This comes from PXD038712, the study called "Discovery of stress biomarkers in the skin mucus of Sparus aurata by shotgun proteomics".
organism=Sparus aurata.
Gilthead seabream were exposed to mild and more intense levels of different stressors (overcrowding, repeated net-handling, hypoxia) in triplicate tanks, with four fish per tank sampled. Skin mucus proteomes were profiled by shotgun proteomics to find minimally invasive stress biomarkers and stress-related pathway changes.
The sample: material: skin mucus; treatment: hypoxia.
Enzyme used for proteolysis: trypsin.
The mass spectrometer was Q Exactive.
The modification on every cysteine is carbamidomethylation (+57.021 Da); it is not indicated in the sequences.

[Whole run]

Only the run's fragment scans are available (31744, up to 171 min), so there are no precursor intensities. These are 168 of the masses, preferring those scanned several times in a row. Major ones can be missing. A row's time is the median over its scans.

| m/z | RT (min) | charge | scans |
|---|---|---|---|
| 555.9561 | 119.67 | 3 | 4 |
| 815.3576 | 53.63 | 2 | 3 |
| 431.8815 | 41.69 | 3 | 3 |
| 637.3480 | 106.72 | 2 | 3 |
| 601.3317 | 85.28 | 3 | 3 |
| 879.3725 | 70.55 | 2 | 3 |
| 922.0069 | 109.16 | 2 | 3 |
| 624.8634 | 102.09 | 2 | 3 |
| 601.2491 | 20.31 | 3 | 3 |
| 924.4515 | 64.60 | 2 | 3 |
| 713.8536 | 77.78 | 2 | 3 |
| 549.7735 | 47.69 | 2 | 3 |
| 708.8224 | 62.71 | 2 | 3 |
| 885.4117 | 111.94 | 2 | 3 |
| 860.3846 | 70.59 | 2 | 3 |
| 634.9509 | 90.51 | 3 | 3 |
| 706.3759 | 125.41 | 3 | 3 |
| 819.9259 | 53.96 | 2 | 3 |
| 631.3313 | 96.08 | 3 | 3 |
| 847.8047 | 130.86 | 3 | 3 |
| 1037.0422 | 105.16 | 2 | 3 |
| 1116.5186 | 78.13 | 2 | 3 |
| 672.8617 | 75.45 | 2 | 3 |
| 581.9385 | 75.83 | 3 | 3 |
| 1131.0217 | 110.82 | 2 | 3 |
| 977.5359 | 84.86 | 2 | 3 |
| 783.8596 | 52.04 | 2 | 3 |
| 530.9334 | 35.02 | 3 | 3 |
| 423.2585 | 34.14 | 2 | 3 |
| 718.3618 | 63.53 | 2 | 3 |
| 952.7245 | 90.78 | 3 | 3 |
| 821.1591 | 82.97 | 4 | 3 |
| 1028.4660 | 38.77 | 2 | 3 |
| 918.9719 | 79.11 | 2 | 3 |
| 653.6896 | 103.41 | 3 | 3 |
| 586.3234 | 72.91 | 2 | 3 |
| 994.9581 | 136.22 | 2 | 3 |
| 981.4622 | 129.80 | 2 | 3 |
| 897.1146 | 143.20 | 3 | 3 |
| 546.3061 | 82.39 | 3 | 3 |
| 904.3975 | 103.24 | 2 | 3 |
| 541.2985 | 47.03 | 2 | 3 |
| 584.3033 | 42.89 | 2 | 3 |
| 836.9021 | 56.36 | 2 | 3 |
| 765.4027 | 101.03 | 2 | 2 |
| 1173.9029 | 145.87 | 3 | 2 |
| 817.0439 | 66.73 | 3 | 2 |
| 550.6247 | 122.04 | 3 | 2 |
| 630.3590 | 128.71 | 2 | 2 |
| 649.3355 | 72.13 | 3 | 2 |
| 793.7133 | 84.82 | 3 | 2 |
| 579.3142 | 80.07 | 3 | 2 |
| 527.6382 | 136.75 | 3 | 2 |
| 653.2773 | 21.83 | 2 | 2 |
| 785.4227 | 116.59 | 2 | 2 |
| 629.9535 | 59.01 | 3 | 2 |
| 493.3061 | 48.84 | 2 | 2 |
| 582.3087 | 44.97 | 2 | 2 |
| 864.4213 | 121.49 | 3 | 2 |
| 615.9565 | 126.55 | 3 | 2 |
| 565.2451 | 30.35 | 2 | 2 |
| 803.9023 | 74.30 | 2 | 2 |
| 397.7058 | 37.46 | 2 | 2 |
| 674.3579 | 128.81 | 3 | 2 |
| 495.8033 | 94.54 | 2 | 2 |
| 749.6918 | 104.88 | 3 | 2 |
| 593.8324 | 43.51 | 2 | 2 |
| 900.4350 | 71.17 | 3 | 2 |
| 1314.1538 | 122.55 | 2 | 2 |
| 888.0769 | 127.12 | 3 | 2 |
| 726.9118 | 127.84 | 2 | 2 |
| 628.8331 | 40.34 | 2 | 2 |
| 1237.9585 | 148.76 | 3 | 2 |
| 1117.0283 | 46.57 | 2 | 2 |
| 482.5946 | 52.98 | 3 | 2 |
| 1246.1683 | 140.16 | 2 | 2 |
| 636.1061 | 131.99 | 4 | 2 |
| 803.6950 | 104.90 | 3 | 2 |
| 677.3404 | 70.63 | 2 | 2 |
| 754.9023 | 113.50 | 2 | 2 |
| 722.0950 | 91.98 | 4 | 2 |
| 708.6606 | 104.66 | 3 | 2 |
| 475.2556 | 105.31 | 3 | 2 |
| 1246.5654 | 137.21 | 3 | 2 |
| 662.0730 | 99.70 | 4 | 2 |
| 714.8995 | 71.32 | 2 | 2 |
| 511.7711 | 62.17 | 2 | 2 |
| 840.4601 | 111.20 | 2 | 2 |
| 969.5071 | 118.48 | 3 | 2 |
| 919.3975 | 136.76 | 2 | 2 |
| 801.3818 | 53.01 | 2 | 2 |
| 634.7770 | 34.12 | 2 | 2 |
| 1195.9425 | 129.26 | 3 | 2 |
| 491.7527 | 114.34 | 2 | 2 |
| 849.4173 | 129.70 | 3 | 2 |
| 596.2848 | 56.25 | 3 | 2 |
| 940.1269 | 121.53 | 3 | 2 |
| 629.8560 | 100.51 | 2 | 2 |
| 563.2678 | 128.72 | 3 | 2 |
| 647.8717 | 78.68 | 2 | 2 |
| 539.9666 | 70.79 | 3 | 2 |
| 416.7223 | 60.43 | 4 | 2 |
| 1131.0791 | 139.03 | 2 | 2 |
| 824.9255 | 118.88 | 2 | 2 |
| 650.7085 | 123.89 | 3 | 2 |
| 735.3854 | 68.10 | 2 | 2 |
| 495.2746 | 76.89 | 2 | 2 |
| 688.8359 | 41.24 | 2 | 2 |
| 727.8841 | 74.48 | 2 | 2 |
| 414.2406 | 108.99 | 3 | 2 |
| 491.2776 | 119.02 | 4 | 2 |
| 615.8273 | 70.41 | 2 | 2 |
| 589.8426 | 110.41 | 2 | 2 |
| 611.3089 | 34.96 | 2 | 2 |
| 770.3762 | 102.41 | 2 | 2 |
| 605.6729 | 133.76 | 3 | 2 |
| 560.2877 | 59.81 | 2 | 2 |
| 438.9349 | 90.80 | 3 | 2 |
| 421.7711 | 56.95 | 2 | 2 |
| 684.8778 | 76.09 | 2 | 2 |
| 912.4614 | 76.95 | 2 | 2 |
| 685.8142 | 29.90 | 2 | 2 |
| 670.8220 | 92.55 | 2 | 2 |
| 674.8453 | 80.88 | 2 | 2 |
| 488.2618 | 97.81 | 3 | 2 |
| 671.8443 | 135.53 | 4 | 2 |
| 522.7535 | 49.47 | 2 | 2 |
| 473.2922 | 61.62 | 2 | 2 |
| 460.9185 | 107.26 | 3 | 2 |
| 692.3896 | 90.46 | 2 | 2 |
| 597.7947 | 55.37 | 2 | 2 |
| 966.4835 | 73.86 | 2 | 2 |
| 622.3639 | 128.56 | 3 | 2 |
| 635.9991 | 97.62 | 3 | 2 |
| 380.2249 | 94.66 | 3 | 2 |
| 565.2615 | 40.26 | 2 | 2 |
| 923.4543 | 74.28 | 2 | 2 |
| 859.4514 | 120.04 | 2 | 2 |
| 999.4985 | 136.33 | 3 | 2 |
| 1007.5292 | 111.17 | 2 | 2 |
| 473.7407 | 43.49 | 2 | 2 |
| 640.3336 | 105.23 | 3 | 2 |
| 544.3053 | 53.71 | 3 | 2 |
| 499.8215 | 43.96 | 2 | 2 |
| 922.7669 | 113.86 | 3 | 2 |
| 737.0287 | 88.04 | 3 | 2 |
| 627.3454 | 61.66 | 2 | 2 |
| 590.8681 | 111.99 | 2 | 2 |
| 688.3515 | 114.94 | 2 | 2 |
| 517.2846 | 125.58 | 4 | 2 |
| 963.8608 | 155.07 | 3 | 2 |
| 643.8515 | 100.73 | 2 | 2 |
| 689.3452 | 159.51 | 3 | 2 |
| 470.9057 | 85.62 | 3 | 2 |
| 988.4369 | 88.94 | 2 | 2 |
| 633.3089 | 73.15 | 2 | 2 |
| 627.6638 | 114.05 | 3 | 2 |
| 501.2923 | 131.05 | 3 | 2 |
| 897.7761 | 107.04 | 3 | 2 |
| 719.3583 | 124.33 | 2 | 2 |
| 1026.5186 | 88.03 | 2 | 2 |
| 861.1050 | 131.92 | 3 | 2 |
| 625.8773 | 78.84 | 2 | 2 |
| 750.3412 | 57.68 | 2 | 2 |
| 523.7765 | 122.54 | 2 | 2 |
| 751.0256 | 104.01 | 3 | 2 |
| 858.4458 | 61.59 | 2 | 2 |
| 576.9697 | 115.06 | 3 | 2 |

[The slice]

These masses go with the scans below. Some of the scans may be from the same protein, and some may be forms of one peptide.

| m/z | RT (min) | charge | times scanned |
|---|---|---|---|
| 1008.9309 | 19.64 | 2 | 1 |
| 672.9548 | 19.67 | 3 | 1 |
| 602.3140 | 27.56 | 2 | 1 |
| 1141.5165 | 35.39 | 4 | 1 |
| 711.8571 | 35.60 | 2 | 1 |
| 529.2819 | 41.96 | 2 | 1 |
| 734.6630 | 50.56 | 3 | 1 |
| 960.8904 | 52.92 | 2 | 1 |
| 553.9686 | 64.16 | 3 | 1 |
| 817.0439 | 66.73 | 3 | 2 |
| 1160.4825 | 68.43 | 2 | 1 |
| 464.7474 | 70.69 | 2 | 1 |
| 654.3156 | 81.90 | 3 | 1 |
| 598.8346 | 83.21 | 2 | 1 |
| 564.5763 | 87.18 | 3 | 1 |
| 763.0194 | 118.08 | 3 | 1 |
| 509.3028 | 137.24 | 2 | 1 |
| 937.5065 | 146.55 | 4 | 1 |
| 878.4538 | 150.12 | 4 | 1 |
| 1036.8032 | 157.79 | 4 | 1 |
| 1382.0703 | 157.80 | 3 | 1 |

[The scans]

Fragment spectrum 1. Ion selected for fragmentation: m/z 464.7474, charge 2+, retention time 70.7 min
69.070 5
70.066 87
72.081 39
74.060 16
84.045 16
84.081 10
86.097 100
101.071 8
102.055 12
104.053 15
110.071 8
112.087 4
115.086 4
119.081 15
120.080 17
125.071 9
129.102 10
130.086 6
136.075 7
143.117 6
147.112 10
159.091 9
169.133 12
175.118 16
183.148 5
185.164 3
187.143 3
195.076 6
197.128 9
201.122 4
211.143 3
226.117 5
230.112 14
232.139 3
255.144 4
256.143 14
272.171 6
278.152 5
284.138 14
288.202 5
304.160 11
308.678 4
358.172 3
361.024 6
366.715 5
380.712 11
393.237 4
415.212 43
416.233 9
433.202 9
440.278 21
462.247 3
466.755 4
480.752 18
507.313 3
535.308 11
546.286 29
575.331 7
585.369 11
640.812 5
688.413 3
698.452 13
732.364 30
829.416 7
Annotated peaks: 175.118 y1 +R; 304.160 y2 +E; 433.202 y3 +E; 546.286 y4 +L; 732.364 y5 +W; 829.416 y6 +P; 415.212 y6++; 197.128 b2 +VP; 358.172 y5-NH3++; 169.133 a2; 256.143 internal PW-CO; 284.138 internal PW; 70.066 Imm-P; 72.081 Imm-V; 84.045 Imm-E-H2O; 86.097 Imm-L/I; 102.055 Imm-E; 112.087 Imm-R-NH3; 159.091 Imm-W
Best match: VPWLEER 99%
Protein: Sulfotransferase (LOC115596269, A0A671YQA9)

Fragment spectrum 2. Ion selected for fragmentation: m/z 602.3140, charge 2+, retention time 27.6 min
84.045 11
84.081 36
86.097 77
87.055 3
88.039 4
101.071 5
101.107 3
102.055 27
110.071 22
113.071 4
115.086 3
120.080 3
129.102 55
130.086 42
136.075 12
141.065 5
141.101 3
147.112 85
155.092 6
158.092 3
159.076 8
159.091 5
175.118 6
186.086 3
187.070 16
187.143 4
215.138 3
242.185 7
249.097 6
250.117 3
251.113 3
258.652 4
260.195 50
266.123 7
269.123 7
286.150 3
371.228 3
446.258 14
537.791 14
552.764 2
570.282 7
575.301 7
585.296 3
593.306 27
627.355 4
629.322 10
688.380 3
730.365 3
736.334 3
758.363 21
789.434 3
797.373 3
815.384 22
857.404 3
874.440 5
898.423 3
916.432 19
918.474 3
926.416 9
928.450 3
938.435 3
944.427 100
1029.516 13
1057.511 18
Annotated peaks: 147.112 y1 +K; 260.195 y2 +I; 446.258 y4 +GE; 575.301 y5 +E; 688.380 y6 +L; 789.434 y7 +T; 918.474 y8 +E; 537.791 y9++ +R; 286.150 b2 +ER; 629.322 b5 +ETL; 758.363 b6 +E; 815.384 b7 +G; 944.427 b8 +E; 1057.511 b9 +I; 129.102 y1-H2O; 130.086 y1-NH3; 242.185 y2-H2O; 371.228 y3-H2O; 269.123 b2-NH3; 797.373 b7-H2O; 926.416 b8-H2O; 102.055 a1; 730.365 a6; 916.432 a8; 1029.516 a9; 593.306 p-H2O++; 159.076 internal EG-CO; 187.070 internal EG; 187.143 internal TL-CO; 215.138 internal TL; 84.045 Imm-E-H2O; 84.081 Imm-K-NH3; 86.097 Imm-L/I; 101.107 Imm-K
Best match: ERETLEGEIK 99%
Protein: Programmed cell death 6-interacting protein (pdcd6ip, A0A671U1Q6)

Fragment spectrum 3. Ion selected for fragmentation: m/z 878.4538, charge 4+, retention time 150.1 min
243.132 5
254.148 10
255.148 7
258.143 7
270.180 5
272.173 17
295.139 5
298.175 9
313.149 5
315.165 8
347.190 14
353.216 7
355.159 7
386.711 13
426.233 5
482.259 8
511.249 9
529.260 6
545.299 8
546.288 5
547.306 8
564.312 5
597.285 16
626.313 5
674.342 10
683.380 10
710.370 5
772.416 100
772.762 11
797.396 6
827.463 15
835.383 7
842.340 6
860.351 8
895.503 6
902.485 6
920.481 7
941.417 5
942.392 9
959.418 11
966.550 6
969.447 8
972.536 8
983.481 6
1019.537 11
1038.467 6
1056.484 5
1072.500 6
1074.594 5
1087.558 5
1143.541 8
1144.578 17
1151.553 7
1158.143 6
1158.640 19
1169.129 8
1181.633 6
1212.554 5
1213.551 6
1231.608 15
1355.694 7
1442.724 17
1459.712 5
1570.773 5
Annotated peaks: 347.190 y3 +AEK; 547.306 y5 +SI; 772.416 y7 +PQ; 386.711 y7++; 972.536 y9 +SI; 1087.558 y10 +D; 1144.578 y11 +G; 1231.608 y12 +S; 1459.712 y14 +DL; 529.260 b5; 860.351 b8 +CNG; 959.418 b9 +V; 1072.500 b10 +L; 1143.541 b11 +A; 1570.773 b15; 258.143 y2-H2O; 511.249 b5-H2O; 842.340 b8-H2O; 941.417 b9-H2O; 942.392 b9-NH3; 1212.554 b12-H2O; 1213.551 b12-NH3; 243.132 internal LE; 270.180 internal GVL; 295.139 internal PQS-H2O; 298.175 internal SIP; 313.149 internal PQS; 315.165 internal SLN; 353.216 internal LPAA; 426.233 internal SIPQ; 482.259 internal PAALE; 597.285 internal PAALED; 626.313 internal PQSIAE
Best match: EATNLCNGVLASLNLPAALEDLSGDSIPQSIAEK 90%
Protein: Programmed cell death 6-interacting protein (pdcd6ip, A0A671U1Q6)

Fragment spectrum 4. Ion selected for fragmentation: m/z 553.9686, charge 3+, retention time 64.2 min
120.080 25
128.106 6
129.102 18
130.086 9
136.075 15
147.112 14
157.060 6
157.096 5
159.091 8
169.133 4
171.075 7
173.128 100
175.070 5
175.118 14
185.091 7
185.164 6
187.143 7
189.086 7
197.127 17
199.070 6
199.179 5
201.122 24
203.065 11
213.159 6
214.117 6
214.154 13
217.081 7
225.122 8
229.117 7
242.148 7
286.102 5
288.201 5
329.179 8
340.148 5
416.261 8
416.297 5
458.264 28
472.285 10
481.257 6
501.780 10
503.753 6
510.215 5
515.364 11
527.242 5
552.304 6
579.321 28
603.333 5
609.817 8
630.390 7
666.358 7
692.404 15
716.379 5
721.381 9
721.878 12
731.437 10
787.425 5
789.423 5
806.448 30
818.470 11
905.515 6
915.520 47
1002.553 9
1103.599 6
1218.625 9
Annotated peaks: 147.112 y1 +K; 416.297 y3 +LR; 515.364 y4 +V; 630.390 y5 +D; 731.437 y6 +T; 818.470 y7 +S; 915.520 y8 +P; 458.264 y8++; 1002.553 y9 +S; 501.780 y9++; 1103.599 y10 +T; 552.304 y10++; 1218.625 y11 +D; 609.817 y11++; 666.358 y12++ +L; 201.122 b2 +SI; 329.179 b3 +Q; 129.102 y1-H2O; 130.086 y1-NH3; 721.381 y13-H2O++; 721.878 y13-NH3++; 173.128 a2; 157.096 internal SP-CO; 171.075 internal TS-H2O; 185.091 internal SP; 185.164 internal VL-CO; 189.086 internal TS; 199.070 internal DT-H2O; 213.159 internal VL; 214.154 internal IQ-CO; 217.081 internal DT; 229.117 internal LD; 242.148 internal IQ
Best match: SIQLDTSPSTDVLRK 99%
Protein: Proteasome assembly chaperone 1 (psmg1, A0A671TTW9)

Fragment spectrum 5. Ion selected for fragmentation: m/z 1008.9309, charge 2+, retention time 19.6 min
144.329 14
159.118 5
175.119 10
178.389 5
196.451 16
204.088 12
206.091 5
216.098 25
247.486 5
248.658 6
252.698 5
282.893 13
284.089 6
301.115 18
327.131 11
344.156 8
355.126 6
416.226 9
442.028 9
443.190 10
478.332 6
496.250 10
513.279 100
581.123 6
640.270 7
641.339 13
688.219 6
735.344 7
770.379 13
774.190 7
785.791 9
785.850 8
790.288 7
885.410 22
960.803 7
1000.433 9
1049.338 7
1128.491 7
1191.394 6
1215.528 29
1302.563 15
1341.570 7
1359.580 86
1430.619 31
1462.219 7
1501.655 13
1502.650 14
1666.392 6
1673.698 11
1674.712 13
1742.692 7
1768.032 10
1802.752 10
Annotated peaks: 175.119 y1 +R; 416.226 y4 +GPS; 513.279 y5 +P; 641.339 y6 +Q; 770.379 y7 +E; 885.410 y8 +D; 1000.433 y9 +D; 1128.491 y10 +Q; 1215.528 y11 +S; 1302.563 y12 +S; 1359.580 y13 +G; 1430.619 y14 +A; 1501.655 y15 +A; 1673.698 y17 +GD; 216.098 b2 +SQ; 344.156 b3 +Q; 496.250 y5-NH3; 1341.570 y13-H2O; 327.131 b3-NH3; 640.270 b7-H2O; 301.115 internal QGD; 1502.650 y15 iso1; 1674.712 y17 iso1
Best match: SQQGDAAGSSQDDEQPGPSR 99%
Protein: RNA polymerase II subunit A C-terminal domain phosphatase (CTDP1, A0A671TIJ7)

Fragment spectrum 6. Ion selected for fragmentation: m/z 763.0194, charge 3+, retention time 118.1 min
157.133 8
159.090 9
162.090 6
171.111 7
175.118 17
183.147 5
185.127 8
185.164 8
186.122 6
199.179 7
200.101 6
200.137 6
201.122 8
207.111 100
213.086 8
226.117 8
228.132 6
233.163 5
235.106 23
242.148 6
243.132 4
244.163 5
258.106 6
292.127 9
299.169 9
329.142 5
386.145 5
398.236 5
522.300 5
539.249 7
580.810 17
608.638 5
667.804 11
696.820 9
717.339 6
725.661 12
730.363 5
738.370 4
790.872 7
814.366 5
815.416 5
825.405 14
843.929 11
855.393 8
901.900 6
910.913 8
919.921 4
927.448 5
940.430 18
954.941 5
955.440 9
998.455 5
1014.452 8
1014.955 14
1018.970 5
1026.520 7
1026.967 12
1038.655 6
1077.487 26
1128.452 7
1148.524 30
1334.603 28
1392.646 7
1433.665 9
Annotated peaks: 175.118 y1 +R; 522.300 y4 +YAI; 738.370 y6 +SE; 825.405 y7 +S; 940.430 y8 +D; 1077.487 y9 +H; 539.249 y9++; 1148.524 y10 +A; 1334.603 y11 +W; 667.804 y11++; 1433.665 y12 +V; 717.339 y12++; 790.872 y13++ +F; 855.393 y14++ +E; 954.941 y16++ +AQ; 998.455 y17++ +S; 1026.967 y18++ +G; 235.106 b2 +SF; 292.127 b3 +G; 910.913 y15-NH3++; 207.111 a2; 157.133 internal AI-CO; 185.127 internal AI; 200.101 internal AQ; 258.106 internal QE; 329.142 internal AQE; 159.090 Imm-W; 955.440 y16++ iso1
Best match: SFGSAQEFVWAHDSSEYAIR 99%
Protein: Coatomer subunit beta' (COPB2, A0A671Z3D3)

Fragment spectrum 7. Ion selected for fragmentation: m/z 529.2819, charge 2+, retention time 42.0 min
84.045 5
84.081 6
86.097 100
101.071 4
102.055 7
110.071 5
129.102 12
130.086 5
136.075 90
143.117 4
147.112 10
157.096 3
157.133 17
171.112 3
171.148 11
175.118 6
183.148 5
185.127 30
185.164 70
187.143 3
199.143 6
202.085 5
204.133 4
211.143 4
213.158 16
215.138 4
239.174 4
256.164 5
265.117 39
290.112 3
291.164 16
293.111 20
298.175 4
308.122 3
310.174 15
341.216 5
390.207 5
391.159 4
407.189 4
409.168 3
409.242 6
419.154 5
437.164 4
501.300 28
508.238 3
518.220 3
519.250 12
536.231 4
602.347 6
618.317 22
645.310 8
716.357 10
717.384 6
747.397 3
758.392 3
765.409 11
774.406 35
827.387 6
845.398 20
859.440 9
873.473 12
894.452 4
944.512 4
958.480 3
Annotated peaks: 147.112 y1 +K; 310.174 y2 +Y; 409.242 y3 +V; 716.357 y6 +GSY; 845.398 y7 +E; 958.480 y8 +I; 213.158 b2 +VI; 129.102 y1-H2O; 130.086 y1-NH3; 827.387 y7-H2O; 185.164 a2; 290.112 internal GSY-H2O; 308.122 internal GSY; 407.189 internal GSYV; 437.164 internal EGSY; 84.045 Imm-E-H2O; 84.081 Imm-K-NH3; 86.097 Imm-L/I; 102.055 Imm-E; 136.075 Imm-Y
Best match: VIEGSYVYK 99%
Protein: Rab GDP dissociation inhibitor (GDI2, A0A671WSN2)
Probably mixed in: LAVGVVEQSR (2+, m/z 529.30): 175.118 y1; 185.127 b2; 341.216 b4; 390.207 y3; 519.250 y4; 618.317 y5; 717.384 y6; 774.406 y7; 873.473 y8; 944.512 y9

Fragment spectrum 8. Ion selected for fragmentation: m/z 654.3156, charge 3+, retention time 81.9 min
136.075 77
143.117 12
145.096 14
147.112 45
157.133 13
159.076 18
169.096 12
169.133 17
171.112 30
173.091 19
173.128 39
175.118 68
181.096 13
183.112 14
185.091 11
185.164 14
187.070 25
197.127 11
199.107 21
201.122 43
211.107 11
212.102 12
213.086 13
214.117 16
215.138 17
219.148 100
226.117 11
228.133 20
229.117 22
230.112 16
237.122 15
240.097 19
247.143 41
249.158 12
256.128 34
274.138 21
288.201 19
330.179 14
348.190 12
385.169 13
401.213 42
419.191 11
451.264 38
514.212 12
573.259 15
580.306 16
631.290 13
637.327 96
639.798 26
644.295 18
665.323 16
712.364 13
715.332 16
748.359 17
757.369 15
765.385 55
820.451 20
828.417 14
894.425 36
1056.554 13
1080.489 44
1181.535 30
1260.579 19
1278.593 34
Annotated peaks: 175.118 y1 +R; 288.201 y2 +I; 451.264 y3 +Y; 580.306 y4 +E; 637.327 y5 +G; 765.385 y6 +Q; 894.425 y7 +E; 1080.489 y9 +GE; 1181.535 y10 +T; 1278.593 y11 +P; 639.798 y11++; 247.143 b2 +FV; 348.190 b3 +T; 748.359 y6-NH3; 1260.579 y11-H2O; 631.290 y11-NH3++; 330.179 b3-H2O; 401.213 b4-H2O; 665.323 b6-H2O; 219.148 a2; 145.096 internal TA-CO; 159.076 internal TG; 171.112 internal PT-CO; 173.091 internal TA; 173.128 internal VT-CO; 181.096 internal PT-H2O; 183.112 internal VT-H2O; 187.070 internal GE; 199.107 internal PT; 201.122 internal VT; 256.128 internal PTG; 274.138 internal TAT; 385.169 internal PTGE; 419.191 internal YPTG; 514.212 internal PTGEE; 136.075 Imm-Y
Best match: FVTATYPTGEEQGEYIR 99%
Protein: Programmed cell death 6-interacting protein (pdcd6ip, A0A671U1Q6)

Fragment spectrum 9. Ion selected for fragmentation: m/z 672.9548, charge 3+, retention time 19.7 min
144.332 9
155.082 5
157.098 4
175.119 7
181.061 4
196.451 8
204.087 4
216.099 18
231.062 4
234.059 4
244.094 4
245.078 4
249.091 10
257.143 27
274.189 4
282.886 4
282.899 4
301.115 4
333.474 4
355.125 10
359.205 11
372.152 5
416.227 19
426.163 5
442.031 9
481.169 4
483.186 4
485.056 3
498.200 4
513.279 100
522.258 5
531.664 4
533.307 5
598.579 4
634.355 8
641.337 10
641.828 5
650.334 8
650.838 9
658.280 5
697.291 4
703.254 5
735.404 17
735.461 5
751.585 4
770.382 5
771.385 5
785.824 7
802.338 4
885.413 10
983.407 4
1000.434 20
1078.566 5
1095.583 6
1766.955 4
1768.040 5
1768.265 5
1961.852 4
Same neutral mass as scan 5, in a different charge state and at about the same time. The peaks in common include that scan's b2, y1, y4, y5, y6, y7, y8 and y9.
Annotated peaks: 175.119 y1 +R; 359.205 y3 +PS; 416.227 y4 +G; 513.279 y5 +P; 257.143 y5++; 641.337 y6 +Q; 770.382 y7 +E; 885.413 y8 +D; 1000.434 y9 +D; 216.099 b2 +SQ; 658.280 b7; 802.338 b9 +GS; 983.407 y9-NH3; 498.200 b5-H2O; 697.291 b8-H2O; 155.082 internal PG; 231.062 internal DD; 244.094 internal QD; 245.078 internal DE; 301.115 internal QGD; 372.152 internal QGDA
Best match: SQQGDAAGSSQDDEQPGPSR 99%
Protein: RNA polymerase II subunit A C-terminal domain phosphatase (CTDP1, A0A671TIJ7)

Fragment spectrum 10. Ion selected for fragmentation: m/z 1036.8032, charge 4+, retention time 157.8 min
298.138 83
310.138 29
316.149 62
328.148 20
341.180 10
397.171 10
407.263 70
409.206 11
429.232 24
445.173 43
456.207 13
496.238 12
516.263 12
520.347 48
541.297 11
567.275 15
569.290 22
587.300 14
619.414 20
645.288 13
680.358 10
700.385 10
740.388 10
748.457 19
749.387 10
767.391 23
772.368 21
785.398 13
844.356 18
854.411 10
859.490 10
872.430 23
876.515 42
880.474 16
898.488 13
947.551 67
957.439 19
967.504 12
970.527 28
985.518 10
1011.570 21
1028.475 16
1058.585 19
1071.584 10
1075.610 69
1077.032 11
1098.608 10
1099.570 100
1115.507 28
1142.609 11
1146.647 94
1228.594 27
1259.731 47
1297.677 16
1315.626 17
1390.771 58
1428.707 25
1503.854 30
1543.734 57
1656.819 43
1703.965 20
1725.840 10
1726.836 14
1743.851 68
Annotated peaks: 407.263 y3 +FLK; 520.347 y4 +I; 619.414 y5 +V; 748.457 y6 +E; 876.515 y7 +Q; 947.551 y8 +A; 1075.610 y9 +Q; 1146.647 y10 +A; 1259.731 y11 +L; 1390.771 y12 +M; 1503.854 y13 +I; 1703.965 y15 +SL; 316.149 b3 +DTV; 429.232 b4 +L; 516.263 b5 +S; 587.300 b6 +A; 700.385 b7 +L; 970.527 b9 +NR; 1099.570 b10 +E; 1297.677 b12 +PT; 1428.707 b13 +M; 1543.734 b14 +D; 772.368 b14++; 1656.819 b15 +I; 1743.851 b16 +S; 872.430 b16++; 859.490 y7-NH3; 1058.585 y9-NH3; 298.138 b3-H2O; 569.290 b6-H2O; 1725.840 b16-H2O; 1726.836 b16-NH3; 310.138 internal EPT-H2O; 328.148 internal EPT; 445.173 internal PTMD; 645.288 internal PTMDIS
Best match: DTVLSALNREPTMDISPETVGTLSLIMLAQAQEVIFLK 99%
Protein: Programmed cell death 6-interacting protein (pdcd6ip, A0A671U1Q6)

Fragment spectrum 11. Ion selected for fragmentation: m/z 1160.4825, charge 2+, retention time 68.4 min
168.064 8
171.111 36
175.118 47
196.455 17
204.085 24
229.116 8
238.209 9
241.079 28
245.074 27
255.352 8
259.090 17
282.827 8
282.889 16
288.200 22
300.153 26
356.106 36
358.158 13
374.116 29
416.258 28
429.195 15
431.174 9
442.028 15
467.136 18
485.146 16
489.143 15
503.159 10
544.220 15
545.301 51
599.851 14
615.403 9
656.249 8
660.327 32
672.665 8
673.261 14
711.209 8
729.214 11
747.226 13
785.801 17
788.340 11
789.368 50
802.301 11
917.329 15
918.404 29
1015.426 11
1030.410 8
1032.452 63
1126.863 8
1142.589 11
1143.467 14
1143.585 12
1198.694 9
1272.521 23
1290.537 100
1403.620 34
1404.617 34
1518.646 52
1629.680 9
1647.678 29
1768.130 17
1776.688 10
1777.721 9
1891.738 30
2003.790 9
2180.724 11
Annotated peaks: 175.118 y1 +R; 288.200 y2 +I; 416.258 y3 +Q; 545.301 y4 +E; 660.327 y5 +D; 789.368 y6 +E; 918.404 y7 +E; 1032.452 y8 +N; 1290.537 y10 +EE; 1403.620 y11 +L; 1518.646 y12 +D; 1647.678 y13 +E; 1891.738 y15 +DE; 171.111 b2 +AV; 300.153 b3 +E; 429.195 b4 +E; 544.220 b5 +D; 673.261 b6 +E; 802.301 b7 +E; 917.329 b8 +D; 1030.410 b9 +L; 1015.426 y8-NH3; 1143.467 y9-H2O; 1272.521 y10-H2O; 1629.680 y13-H2O; 2003.790 y16-NH3; 229.116 internal VE; 241.079 internal EE-H2O; 245.074 internal ED; 259.090 internal EE; 356.106 internal EED-H2O; 358.158 internal VEE; 374.116 internal EED; 489.143 internal DEED; 503.159 internal EEDE; 1404.617 y11 iso1
Best match: AVEEDEEDLEENEEDEQIR 99%
Protein: Proteasome assembly chaperone 1 (psmg1, A0A671TTW9)

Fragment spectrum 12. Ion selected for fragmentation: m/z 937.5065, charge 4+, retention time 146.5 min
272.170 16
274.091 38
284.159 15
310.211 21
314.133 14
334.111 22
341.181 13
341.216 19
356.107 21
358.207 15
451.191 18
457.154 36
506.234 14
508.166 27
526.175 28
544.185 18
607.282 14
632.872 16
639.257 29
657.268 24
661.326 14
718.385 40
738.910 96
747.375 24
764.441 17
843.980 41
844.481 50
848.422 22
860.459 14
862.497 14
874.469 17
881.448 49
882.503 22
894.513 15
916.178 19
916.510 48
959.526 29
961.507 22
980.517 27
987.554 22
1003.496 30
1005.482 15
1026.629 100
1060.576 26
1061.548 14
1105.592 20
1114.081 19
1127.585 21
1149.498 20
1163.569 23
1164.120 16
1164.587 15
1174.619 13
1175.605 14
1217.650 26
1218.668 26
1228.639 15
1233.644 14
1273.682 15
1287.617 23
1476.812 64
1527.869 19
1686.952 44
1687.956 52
Annotated peaks: 358.207 y3 +NPK; 1026.629 y9; 632.872 y11++ +TH; 1476.812 y13 +PD; 738.910 y13++; 1686.952 y15 +PI; 843.980 y15++; 882.503 y24+++; 916.178 y25+++ +T; 341.181 y3-NH3; 1527.869 y28-H2O++; 356.107 b3-H2O; 457.154 b4-H2O; 544.185 b5-H2O; 657.268 b6-H2O; 1127.585 b21-NH3++; 1175.605 b22-H2O++; 310.211 internal IVP; 314.133 internal TPD; 341.216 internal LLN; 451.191 internal PDTH; 506.234 internal PDGHV; 661.326 internal PIPDTH; 844.481 y15++ iso1; 916.510 y25+++ iso1; 1687.956 y15 iso1
Best match: EEDTSLLNVTPDGHVLQIVPIPDTHPLLVFVNPK 60%
Protein: Diacylglycerol kinase (DGKA, A0A671YK00), if the peptide is right

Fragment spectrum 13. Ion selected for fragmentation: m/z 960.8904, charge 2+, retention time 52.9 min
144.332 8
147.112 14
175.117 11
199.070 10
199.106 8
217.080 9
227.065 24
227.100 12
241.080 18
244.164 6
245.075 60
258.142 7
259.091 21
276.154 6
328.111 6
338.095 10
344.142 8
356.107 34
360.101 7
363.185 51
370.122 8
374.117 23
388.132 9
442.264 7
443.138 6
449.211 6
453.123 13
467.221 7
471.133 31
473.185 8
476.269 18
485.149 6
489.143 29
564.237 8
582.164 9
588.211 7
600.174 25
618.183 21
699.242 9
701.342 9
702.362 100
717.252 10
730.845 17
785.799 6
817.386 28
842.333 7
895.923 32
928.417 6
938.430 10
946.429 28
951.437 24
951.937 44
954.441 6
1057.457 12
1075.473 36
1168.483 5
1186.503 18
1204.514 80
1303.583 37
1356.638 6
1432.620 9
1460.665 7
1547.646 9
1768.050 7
Annotated peaks: 147.112 y1 +K; 276.154 y2 +E; 363.185 y3 +S; 476.269 y4 +I; 702.362 y6 +PE; 817.386 y7 +D; 946.429 y8 +E; 1075.473 y9 +E; 1204.514 y10 +E; 1303.583 y11 +V; 1432.620 y12 +E; 1547.646 y13 +D; 245.075 b2 +ED; 374.117 b3 +E; 489.143 b4 +D; 618.183 b5 +E; 717.252 b6 +V; 258.142 y2-H2O; 928.417 y8-H2O; 1057.457 y9-H2O; 1186.503 y10-H2O; 227.065 b2-H2O; 356.107 b3-H2O; 471.133 b4-H2O; 600.174 b5-H2O; 699.242 b6-H2O; 217.080 a2; 199.106 internal PE-CO; 227.100 internal PE; 241.080 internal EE-H2O; 259.091 internal EE; 344.142 internal DEV; 360.101 internal DED; 370.122 internal EEE-H2O; 388.132 internal EEE; 473.185 internal EDEV
Best match: EDEDEVEEEDPEISEK 99%
Protein: Coatomer subunit beta' (COPB2, A0A671Z3D3)

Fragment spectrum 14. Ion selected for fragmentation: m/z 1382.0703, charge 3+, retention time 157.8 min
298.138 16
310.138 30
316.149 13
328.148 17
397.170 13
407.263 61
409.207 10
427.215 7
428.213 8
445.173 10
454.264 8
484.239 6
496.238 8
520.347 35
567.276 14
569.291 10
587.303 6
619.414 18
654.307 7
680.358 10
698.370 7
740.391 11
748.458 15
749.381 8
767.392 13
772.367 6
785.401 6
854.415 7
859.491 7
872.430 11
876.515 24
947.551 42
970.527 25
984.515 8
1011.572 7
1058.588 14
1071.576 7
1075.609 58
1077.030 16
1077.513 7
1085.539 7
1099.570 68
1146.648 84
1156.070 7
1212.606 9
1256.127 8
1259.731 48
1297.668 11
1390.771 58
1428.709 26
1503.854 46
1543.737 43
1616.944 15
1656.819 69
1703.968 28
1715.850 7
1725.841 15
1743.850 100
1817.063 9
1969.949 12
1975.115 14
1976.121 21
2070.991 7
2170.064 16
Same neutral mass as scan 10, in a different charge state and at about the same time. The peaks in common include that scan's y7, y8, y9, y10, y11, y12, y13 and y15.
Annotated peaks: 407.263 y3 +FLK; 520.347 y4 +I; 619.414 y5 +V; 748.458 y6 +E; 876.515 y7 +Q; 947.551 y8 +A; 1075.609 y9 +Q; 1146.648 y10 +A; 1259.731 y11 +L; 1390.771 y12 +M; 1503.854 y13 +I; 1616.944 y14 +L; 1703.968 y15 +S; 1817.063 y16 +L; 1975.115 y18 +GT; 316.149 b3 +DTV; 587.303 b6 +LSA; 970.527 b9 +LNR; 1099.570 b10 +E; 1297.668 b12 +PT; 1428.709 b13 +M; 1543.737 b14 +D; 772.367 b14++; 1656.819 b15 +I; 1743.850 b16 +S; 872.430 b16++; 1969.949 b18 +PE; 2070.991 b19 +T; 2170.064 b20 +V; 1085.539 b20++; 859.491 y7-NH3; 1058.588 y9-NH3; 298.138 b3-H2O; 569.291 b6-H2O; 1725.841 b16-H2O; 1077.030 b20-NH3++; 1212.606 b23-NH3++; 1071.576 a10; 1715.850 a16; 310.138 internal EPT-H2O; 328.148 internal EPT; 427.215 internal ISPE; 428.213 internal AQEV; 445.173 internal PTMD; 484.239 internal PETVG; 1976.121 y18 iso1
Best match: DTVLSALNREPTMDISPETVGTLSLIMLAQAQEVIFLK 99%
Protein: Programmed cell death 6-interacting protein (pdcd6ip, A0A671U1Q6)

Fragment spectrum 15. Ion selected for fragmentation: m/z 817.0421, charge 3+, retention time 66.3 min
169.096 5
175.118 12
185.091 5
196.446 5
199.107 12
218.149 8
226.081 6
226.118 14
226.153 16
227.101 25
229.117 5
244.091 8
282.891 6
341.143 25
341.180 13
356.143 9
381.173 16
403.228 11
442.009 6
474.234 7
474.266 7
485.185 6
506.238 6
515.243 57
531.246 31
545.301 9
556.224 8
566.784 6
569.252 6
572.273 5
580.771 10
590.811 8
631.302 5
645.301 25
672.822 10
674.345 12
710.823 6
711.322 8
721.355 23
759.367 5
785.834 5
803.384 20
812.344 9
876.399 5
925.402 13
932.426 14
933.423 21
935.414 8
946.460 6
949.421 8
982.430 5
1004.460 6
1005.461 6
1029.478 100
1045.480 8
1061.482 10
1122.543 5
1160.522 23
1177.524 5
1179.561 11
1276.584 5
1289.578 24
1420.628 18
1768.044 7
Annotated peaks: none
Best match: unidentified

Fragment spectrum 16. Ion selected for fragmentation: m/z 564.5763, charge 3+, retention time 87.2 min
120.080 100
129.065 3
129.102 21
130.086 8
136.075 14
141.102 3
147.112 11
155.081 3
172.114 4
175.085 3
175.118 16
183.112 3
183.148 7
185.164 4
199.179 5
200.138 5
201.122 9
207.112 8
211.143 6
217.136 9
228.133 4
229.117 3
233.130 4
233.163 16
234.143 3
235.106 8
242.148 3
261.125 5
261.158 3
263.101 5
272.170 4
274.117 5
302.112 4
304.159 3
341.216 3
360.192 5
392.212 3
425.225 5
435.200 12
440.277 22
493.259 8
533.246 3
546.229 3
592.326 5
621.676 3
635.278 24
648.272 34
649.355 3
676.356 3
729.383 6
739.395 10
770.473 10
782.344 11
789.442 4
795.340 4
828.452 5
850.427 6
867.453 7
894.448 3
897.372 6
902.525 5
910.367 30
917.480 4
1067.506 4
Annotated peaks: 175.118 y1 +R; 304.159 y2 +E; 435.200 y3 +M; 635.278 y5 +AE; 782.344 y6 +F; 897.372 y7 +D; 533.246 b5; 648.272 b6 +D; 795.340 b7 +F; 910.367 b8 +D; 546.229 y4-H2O; 235.106 internal DF-CO; 263.101 internal DF; 120.080 Imm-F
Best match: RMTGSDFDFAEMER 99%
Protein: Rab GDP dissociation inhibitor (GDI2, A0A671WSN2)

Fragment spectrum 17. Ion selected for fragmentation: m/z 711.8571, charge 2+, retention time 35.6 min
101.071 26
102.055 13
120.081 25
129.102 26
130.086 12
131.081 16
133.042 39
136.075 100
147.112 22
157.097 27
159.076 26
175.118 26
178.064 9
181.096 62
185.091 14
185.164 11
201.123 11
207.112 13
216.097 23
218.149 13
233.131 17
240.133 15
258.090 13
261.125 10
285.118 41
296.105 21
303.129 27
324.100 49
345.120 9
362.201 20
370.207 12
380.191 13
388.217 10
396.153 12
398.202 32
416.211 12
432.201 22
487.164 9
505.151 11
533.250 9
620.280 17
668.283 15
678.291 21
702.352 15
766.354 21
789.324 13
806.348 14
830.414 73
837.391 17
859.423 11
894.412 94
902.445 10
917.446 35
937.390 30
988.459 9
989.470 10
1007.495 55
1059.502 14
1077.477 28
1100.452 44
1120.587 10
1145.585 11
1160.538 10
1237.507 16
Annotated peaks: 147.112 y1 +K; 362.201 y3 +TN; 766.354 y7; 837.391 y8 +A; 894.412 y9 +G; 1007.495 y10 +L; 1120.587 y11 +I; 159.076 b2 +SA; 216.097 b3 +G; 303.129 b4 +S; 416.211 b5 +I; 129.102 y1-H2O; 130.086 y1-NH3; 285.118 b4-H2O; 398.202 b5-H2O; 131.081 a2; 388.217 a5; 102.055 Imm-E
Best match: SAGSILGASSTETNK 99%
Protein: V-rel avian reticuloendotheliosis viral oncogene homolog B (relb, A0A671VYP4)
Probably mixed in: YCYMQSEEDAK (2+, m/z 712.28): 218.149 y2; 324.100 b2; 487.164 b3; 678.291 y6; 806.348 y7; 937.390 y8; 1100.452 y9

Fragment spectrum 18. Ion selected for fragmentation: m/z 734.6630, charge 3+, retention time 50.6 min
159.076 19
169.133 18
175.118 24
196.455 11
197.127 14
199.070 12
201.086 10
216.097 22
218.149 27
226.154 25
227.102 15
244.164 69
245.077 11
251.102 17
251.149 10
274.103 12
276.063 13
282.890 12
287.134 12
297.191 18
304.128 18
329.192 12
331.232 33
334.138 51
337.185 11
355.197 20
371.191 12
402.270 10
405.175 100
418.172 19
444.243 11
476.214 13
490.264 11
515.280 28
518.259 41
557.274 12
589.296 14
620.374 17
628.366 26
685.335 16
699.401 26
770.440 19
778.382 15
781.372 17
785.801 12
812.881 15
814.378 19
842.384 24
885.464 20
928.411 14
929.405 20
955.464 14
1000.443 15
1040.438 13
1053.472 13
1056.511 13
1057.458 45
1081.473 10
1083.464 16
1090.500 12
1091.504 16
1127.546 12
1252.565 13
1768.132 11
Annotated peaks: 175.118 y1 +R; 329.192 y3 +GP; 557.274 y5 +NN; 685.335 y6 +Q; 814.378 y7 +E; 929.405 y8 +D; 1000.443 y9 +A; 1057.458 y10 +G; 159.076 b2 +SA; 1040.438 y10-NH3
Best match: SAECTEPVGTLGADEQNNGPR 90%
Protein: RNA polymerase II subunit A C-terminal domain phosphatase (CTDP1, A0A671TIJ7)

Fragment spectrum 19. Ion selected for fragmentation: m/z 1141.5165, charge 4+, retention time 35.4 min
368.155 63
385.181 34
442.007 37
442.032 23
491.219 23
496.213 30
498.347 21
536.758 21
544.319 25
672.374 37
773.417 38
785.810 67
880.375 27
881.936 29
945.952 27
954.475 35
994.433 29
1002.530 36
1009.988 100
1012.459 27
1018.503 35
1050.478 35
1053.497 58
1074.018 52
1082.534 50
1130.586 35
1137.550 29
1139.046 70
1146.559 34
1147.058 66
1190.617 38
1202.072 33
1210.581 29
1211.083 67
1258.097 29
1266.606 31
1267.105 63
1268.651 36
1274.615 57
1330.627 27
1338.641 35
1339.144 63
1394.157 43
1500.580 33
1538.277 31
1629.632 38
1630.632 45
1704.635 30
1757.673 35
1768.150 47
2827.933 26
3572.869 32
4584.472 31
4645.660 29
Annotated peaks: 544.319 y5; 672.374 y7 +GA; 773.417 y8 +T; 1002.530 y10 +TQ; 1130.586 y11 +Q; 954.475 y17++; 1018.503 y18++ +Q; 1082.534 y19++ +Q; 1146.559 y20++ +Q; 1210.581 y21++ +Q; 1274.615 y22++ +Q; 1338.641 y23++ +Q; 1012.459 b9; 1500.580 b13; 1629.632 b14 +E; 1757.673 b15 +Q; 881.936 y16-NH3++; 945.952 y17-NH3++; 1009.988 y18-NH3++; 1074.018 y19-NH3++; 1137.550 y20-H2O++; 1202.072 y21-NH3++; 1394.157 y24-NH3++; 994.433 b9-H2O; 385.181 internal QQQ; 1147.058 y20++ iso1; 1211.083 y21++ iso1; 1339.144 y23++ iso1; 1630.632 b14 iso1
Best match: EKPGNEEVEDDEEEQQQQQQQQQQQQQHQTQTGAGQIAR selected as M+2 80%
Protein: RNA polymerase II subunit A C-terminal domain phosphatase (CTDP1, A0A671TIJ7), if the peptide is right

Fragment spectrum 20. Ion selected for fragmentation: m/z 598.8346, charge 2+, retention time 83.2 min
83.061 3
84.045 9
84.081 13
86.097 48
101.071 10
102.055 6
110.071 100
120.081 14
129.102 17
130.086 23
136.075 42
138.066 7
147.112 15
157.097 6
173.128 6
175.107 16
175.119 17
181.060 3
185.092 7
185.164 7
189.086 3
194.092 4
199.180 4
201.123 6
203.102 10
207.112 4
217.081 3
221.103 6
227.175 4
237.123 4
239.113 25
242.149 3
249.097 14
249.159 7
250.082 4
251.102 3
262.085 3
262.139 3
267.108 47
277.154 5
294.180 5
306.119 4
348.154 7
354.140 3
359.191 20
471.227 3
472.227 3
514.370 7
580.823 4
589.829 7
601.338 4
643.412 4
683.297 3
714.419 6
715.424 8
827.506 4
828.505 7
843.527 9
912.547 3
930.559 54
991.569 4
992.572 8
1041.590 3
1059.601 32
Annotated peaks: 175.119 y1 +R; 514.370 y4 +ILL; 643.412 y5 +E; 843.527 y7 +SL; 930.559 y8 +S; 1059.601 y9 +E; 267.108 b2 +HE; 354.140 b3 +S; 683.297 b6 +SLE; 912.547 y8-H2O; 1041.590 y9-H2O; 249.097 b2-H2O; 239.113 a2; 589.829 p-H2O++; 173.128 internal SL-CO; 189.086 internal ES-CO; 199.180 internal IL-CO; 201.123 internal SL; 217.081 internal ES; 227.175 internal IL; 84.045 Imm-E-H2O; 86.097 Imm-L/I; 102.055 Imm-E; 110.071 Imm-H
Best match: HESSLEILLR 99%
Protein: Programmed cell death 6-interacting protein (pdcd6ip, A0A671U1Q6)

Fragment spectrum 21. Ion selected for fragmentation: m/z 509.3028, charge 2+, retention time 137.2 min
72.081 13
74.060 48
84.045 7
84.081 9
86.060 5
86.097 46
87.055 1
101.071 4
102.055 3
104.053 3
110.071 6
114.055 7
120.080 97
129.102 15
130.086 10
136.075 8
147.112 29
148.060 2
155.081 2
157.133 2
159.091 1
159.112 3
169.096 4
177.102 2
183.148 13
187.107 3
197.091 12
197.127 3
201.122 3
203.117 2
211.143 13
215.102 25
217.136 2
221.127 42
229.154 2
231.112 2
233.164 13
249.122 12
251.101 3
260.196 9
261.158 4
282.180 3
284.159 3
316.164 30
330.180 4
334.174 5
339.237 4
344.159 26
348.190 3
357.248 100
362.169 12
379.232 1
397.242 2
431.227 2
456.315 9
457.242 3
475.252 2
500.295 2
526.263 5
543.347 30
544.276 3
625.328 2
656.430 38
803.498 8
Annotated peaks: 147.112 y1 +K; 260.196 y2 +L; 357.248 y3 +P; 456.315 y4 +V; 543.347 y5 +S; 656.430 y6 +I; 803.498 y7 +F; 114.055 b1 +[Acetyl]-A; 215.102 b2 +T; 362.169 b3 +F; 475.252 b4 +I; 129.102 y1-H2O; 130.086 y1-NH3; 339.237 y3-H2O; 197.091 b2-H2O; 344.159 b3-H2O; 457.242 b4-H2O; 544.276 b5-H2O; 86.060 a1; 187.107 a2; 334.174 a3; 500.295 p-H2O++; 183.148 internal PL-CO; 197.127 internal VP; 201.122 internal IS; 211.143 internal PL; 221.127 internal TF-CO; 231.112 internal TF-H2O; 233.164 internal FI-CO; 249.122 internal TF; 261.158 internal FI; 284.159 internal SVP; 330.180 internal FIS-H2O; 348.190 internal FIS; 397.242 internal ISVP; 72.081 Imm-V; 74.060 Imm-T; 84.081 Imm-K-NH3; 86.097 Imm-L/I; 120.080 Imm-F
Best match: [Acetyl]-ATFISVPLK 99%
Protein: Programmed cell death 6-interacting protein (pdcd6ip, A0A671U1Q6)

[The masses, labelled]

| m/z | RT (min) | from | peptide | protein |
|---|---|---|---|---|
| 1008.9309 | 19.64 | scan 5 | SQQGDAAGSSQDDEQPGPSR | CTDP1 |
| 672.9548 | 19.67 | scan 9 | SQQGDAAGSSQDDEQPGPSR | CTDP1 |
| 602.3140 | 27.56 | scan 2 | ERETLEGEIK | pdcd6ip |
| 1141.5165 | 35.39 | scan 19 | EKPGNEEVEDDEEEQQQQQQQQQQQQQHQTQTGAGQIAR selected as M+2 (uncertain) | CTDP1, if the peptide is right |
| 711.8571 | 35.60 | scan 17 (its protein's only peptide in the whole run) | SAGSILGASSTETNK | relb (rests on one peptide) |
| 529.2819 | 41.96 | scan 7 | VIEGSYVYK | GDI2 |
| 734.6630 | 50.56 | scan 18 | SAECTEPVGTLGADEQNNGPR | CTDP1 |
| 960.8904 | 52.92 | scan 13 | EDEDEVEEEDPEISEK | COPB2 |
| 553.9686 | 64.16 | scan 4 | SIQLDTSPSTDVLRK | psmg1 |
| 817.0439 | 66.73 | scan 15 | unlabelled | - |
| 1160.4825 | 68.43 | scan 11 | AVEEDEEDLEENEEDEQIR | psmg1 |
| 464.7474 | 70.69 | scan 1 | VPWLEER | Sulfotransferase (A0A671YQA9) |
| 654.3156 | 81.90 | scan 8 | FVTATYPTGEEQGEYIR | pdcd6ip |
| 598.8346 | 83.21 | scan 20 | HESSLEILLR | pdcd6ip |
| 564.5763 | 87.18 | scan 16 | RMTGSDFDFAEMER | GDI2 |
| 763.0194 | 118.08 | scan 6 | SFGSAQEFVWAHDSSEYAIR | COPB2 |
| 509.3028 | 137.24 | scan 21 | [Acetyl]-ATFISVPLK | pdcd6ip |
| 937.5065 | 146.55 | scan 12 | EEDTSLLNVTPDGHVLQIVPIPDTHPLLVFVNPK (uncertain) | DGKA, if the peptide is right |
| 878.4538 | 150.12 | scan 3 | EATNLCNGVLASLNLPAALEDLSGDSIPQSIAEK | pdcd6ip |
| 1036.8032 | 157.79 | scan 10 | DTVLSALNREPTMDISPETVGTLSLIMLAQAQEVIFLK | pdcd6ip |
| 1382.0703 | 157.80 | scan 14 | DTVLSALNREPTMDISPETVGTLSLIMLAQAQEVIFLK | pdcd6ip |

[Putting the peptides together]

- Scans 2, 3, 8, 10, 14, 20 and 21: 6 peptides of Programmed cell death 6-interacting protein (pdcd6ip, A0A671U1Q6). These scans cover residues 2-10, 24-40, 60-69, 164-201, 386-419 and 564-573 of its 935 residues.
- Scans 4 and 11: 2 peptides of Proteasome assembly chaperone 1 (psmg1, A0A671TTW9). These scans cover residues 15-33 and 252-266 of its 279 residues.
- Scans 5, 9 and 18: 2 peptides of RNA polymerase II subunit A C-terminal domain phosphatase (CTDP1, A0A671TIJ7). These scans cover residues 345-365 and 816-835 of its 1005 residues. Scan 19 may belong here too.
- Scans 6 and 13: 2 peptides of Coatomer subunit beta' (COPB2, A0A671Z3D3). These scans cover residues 387-406 and 889-904 of its 937 residues.
- Scans 7 and 16: 2 peptides of Rab GDP dissociation inhibitor (GDI2, A0A671WSN2). These scans cover residues 104-112 and 423-436 of its 446 residues.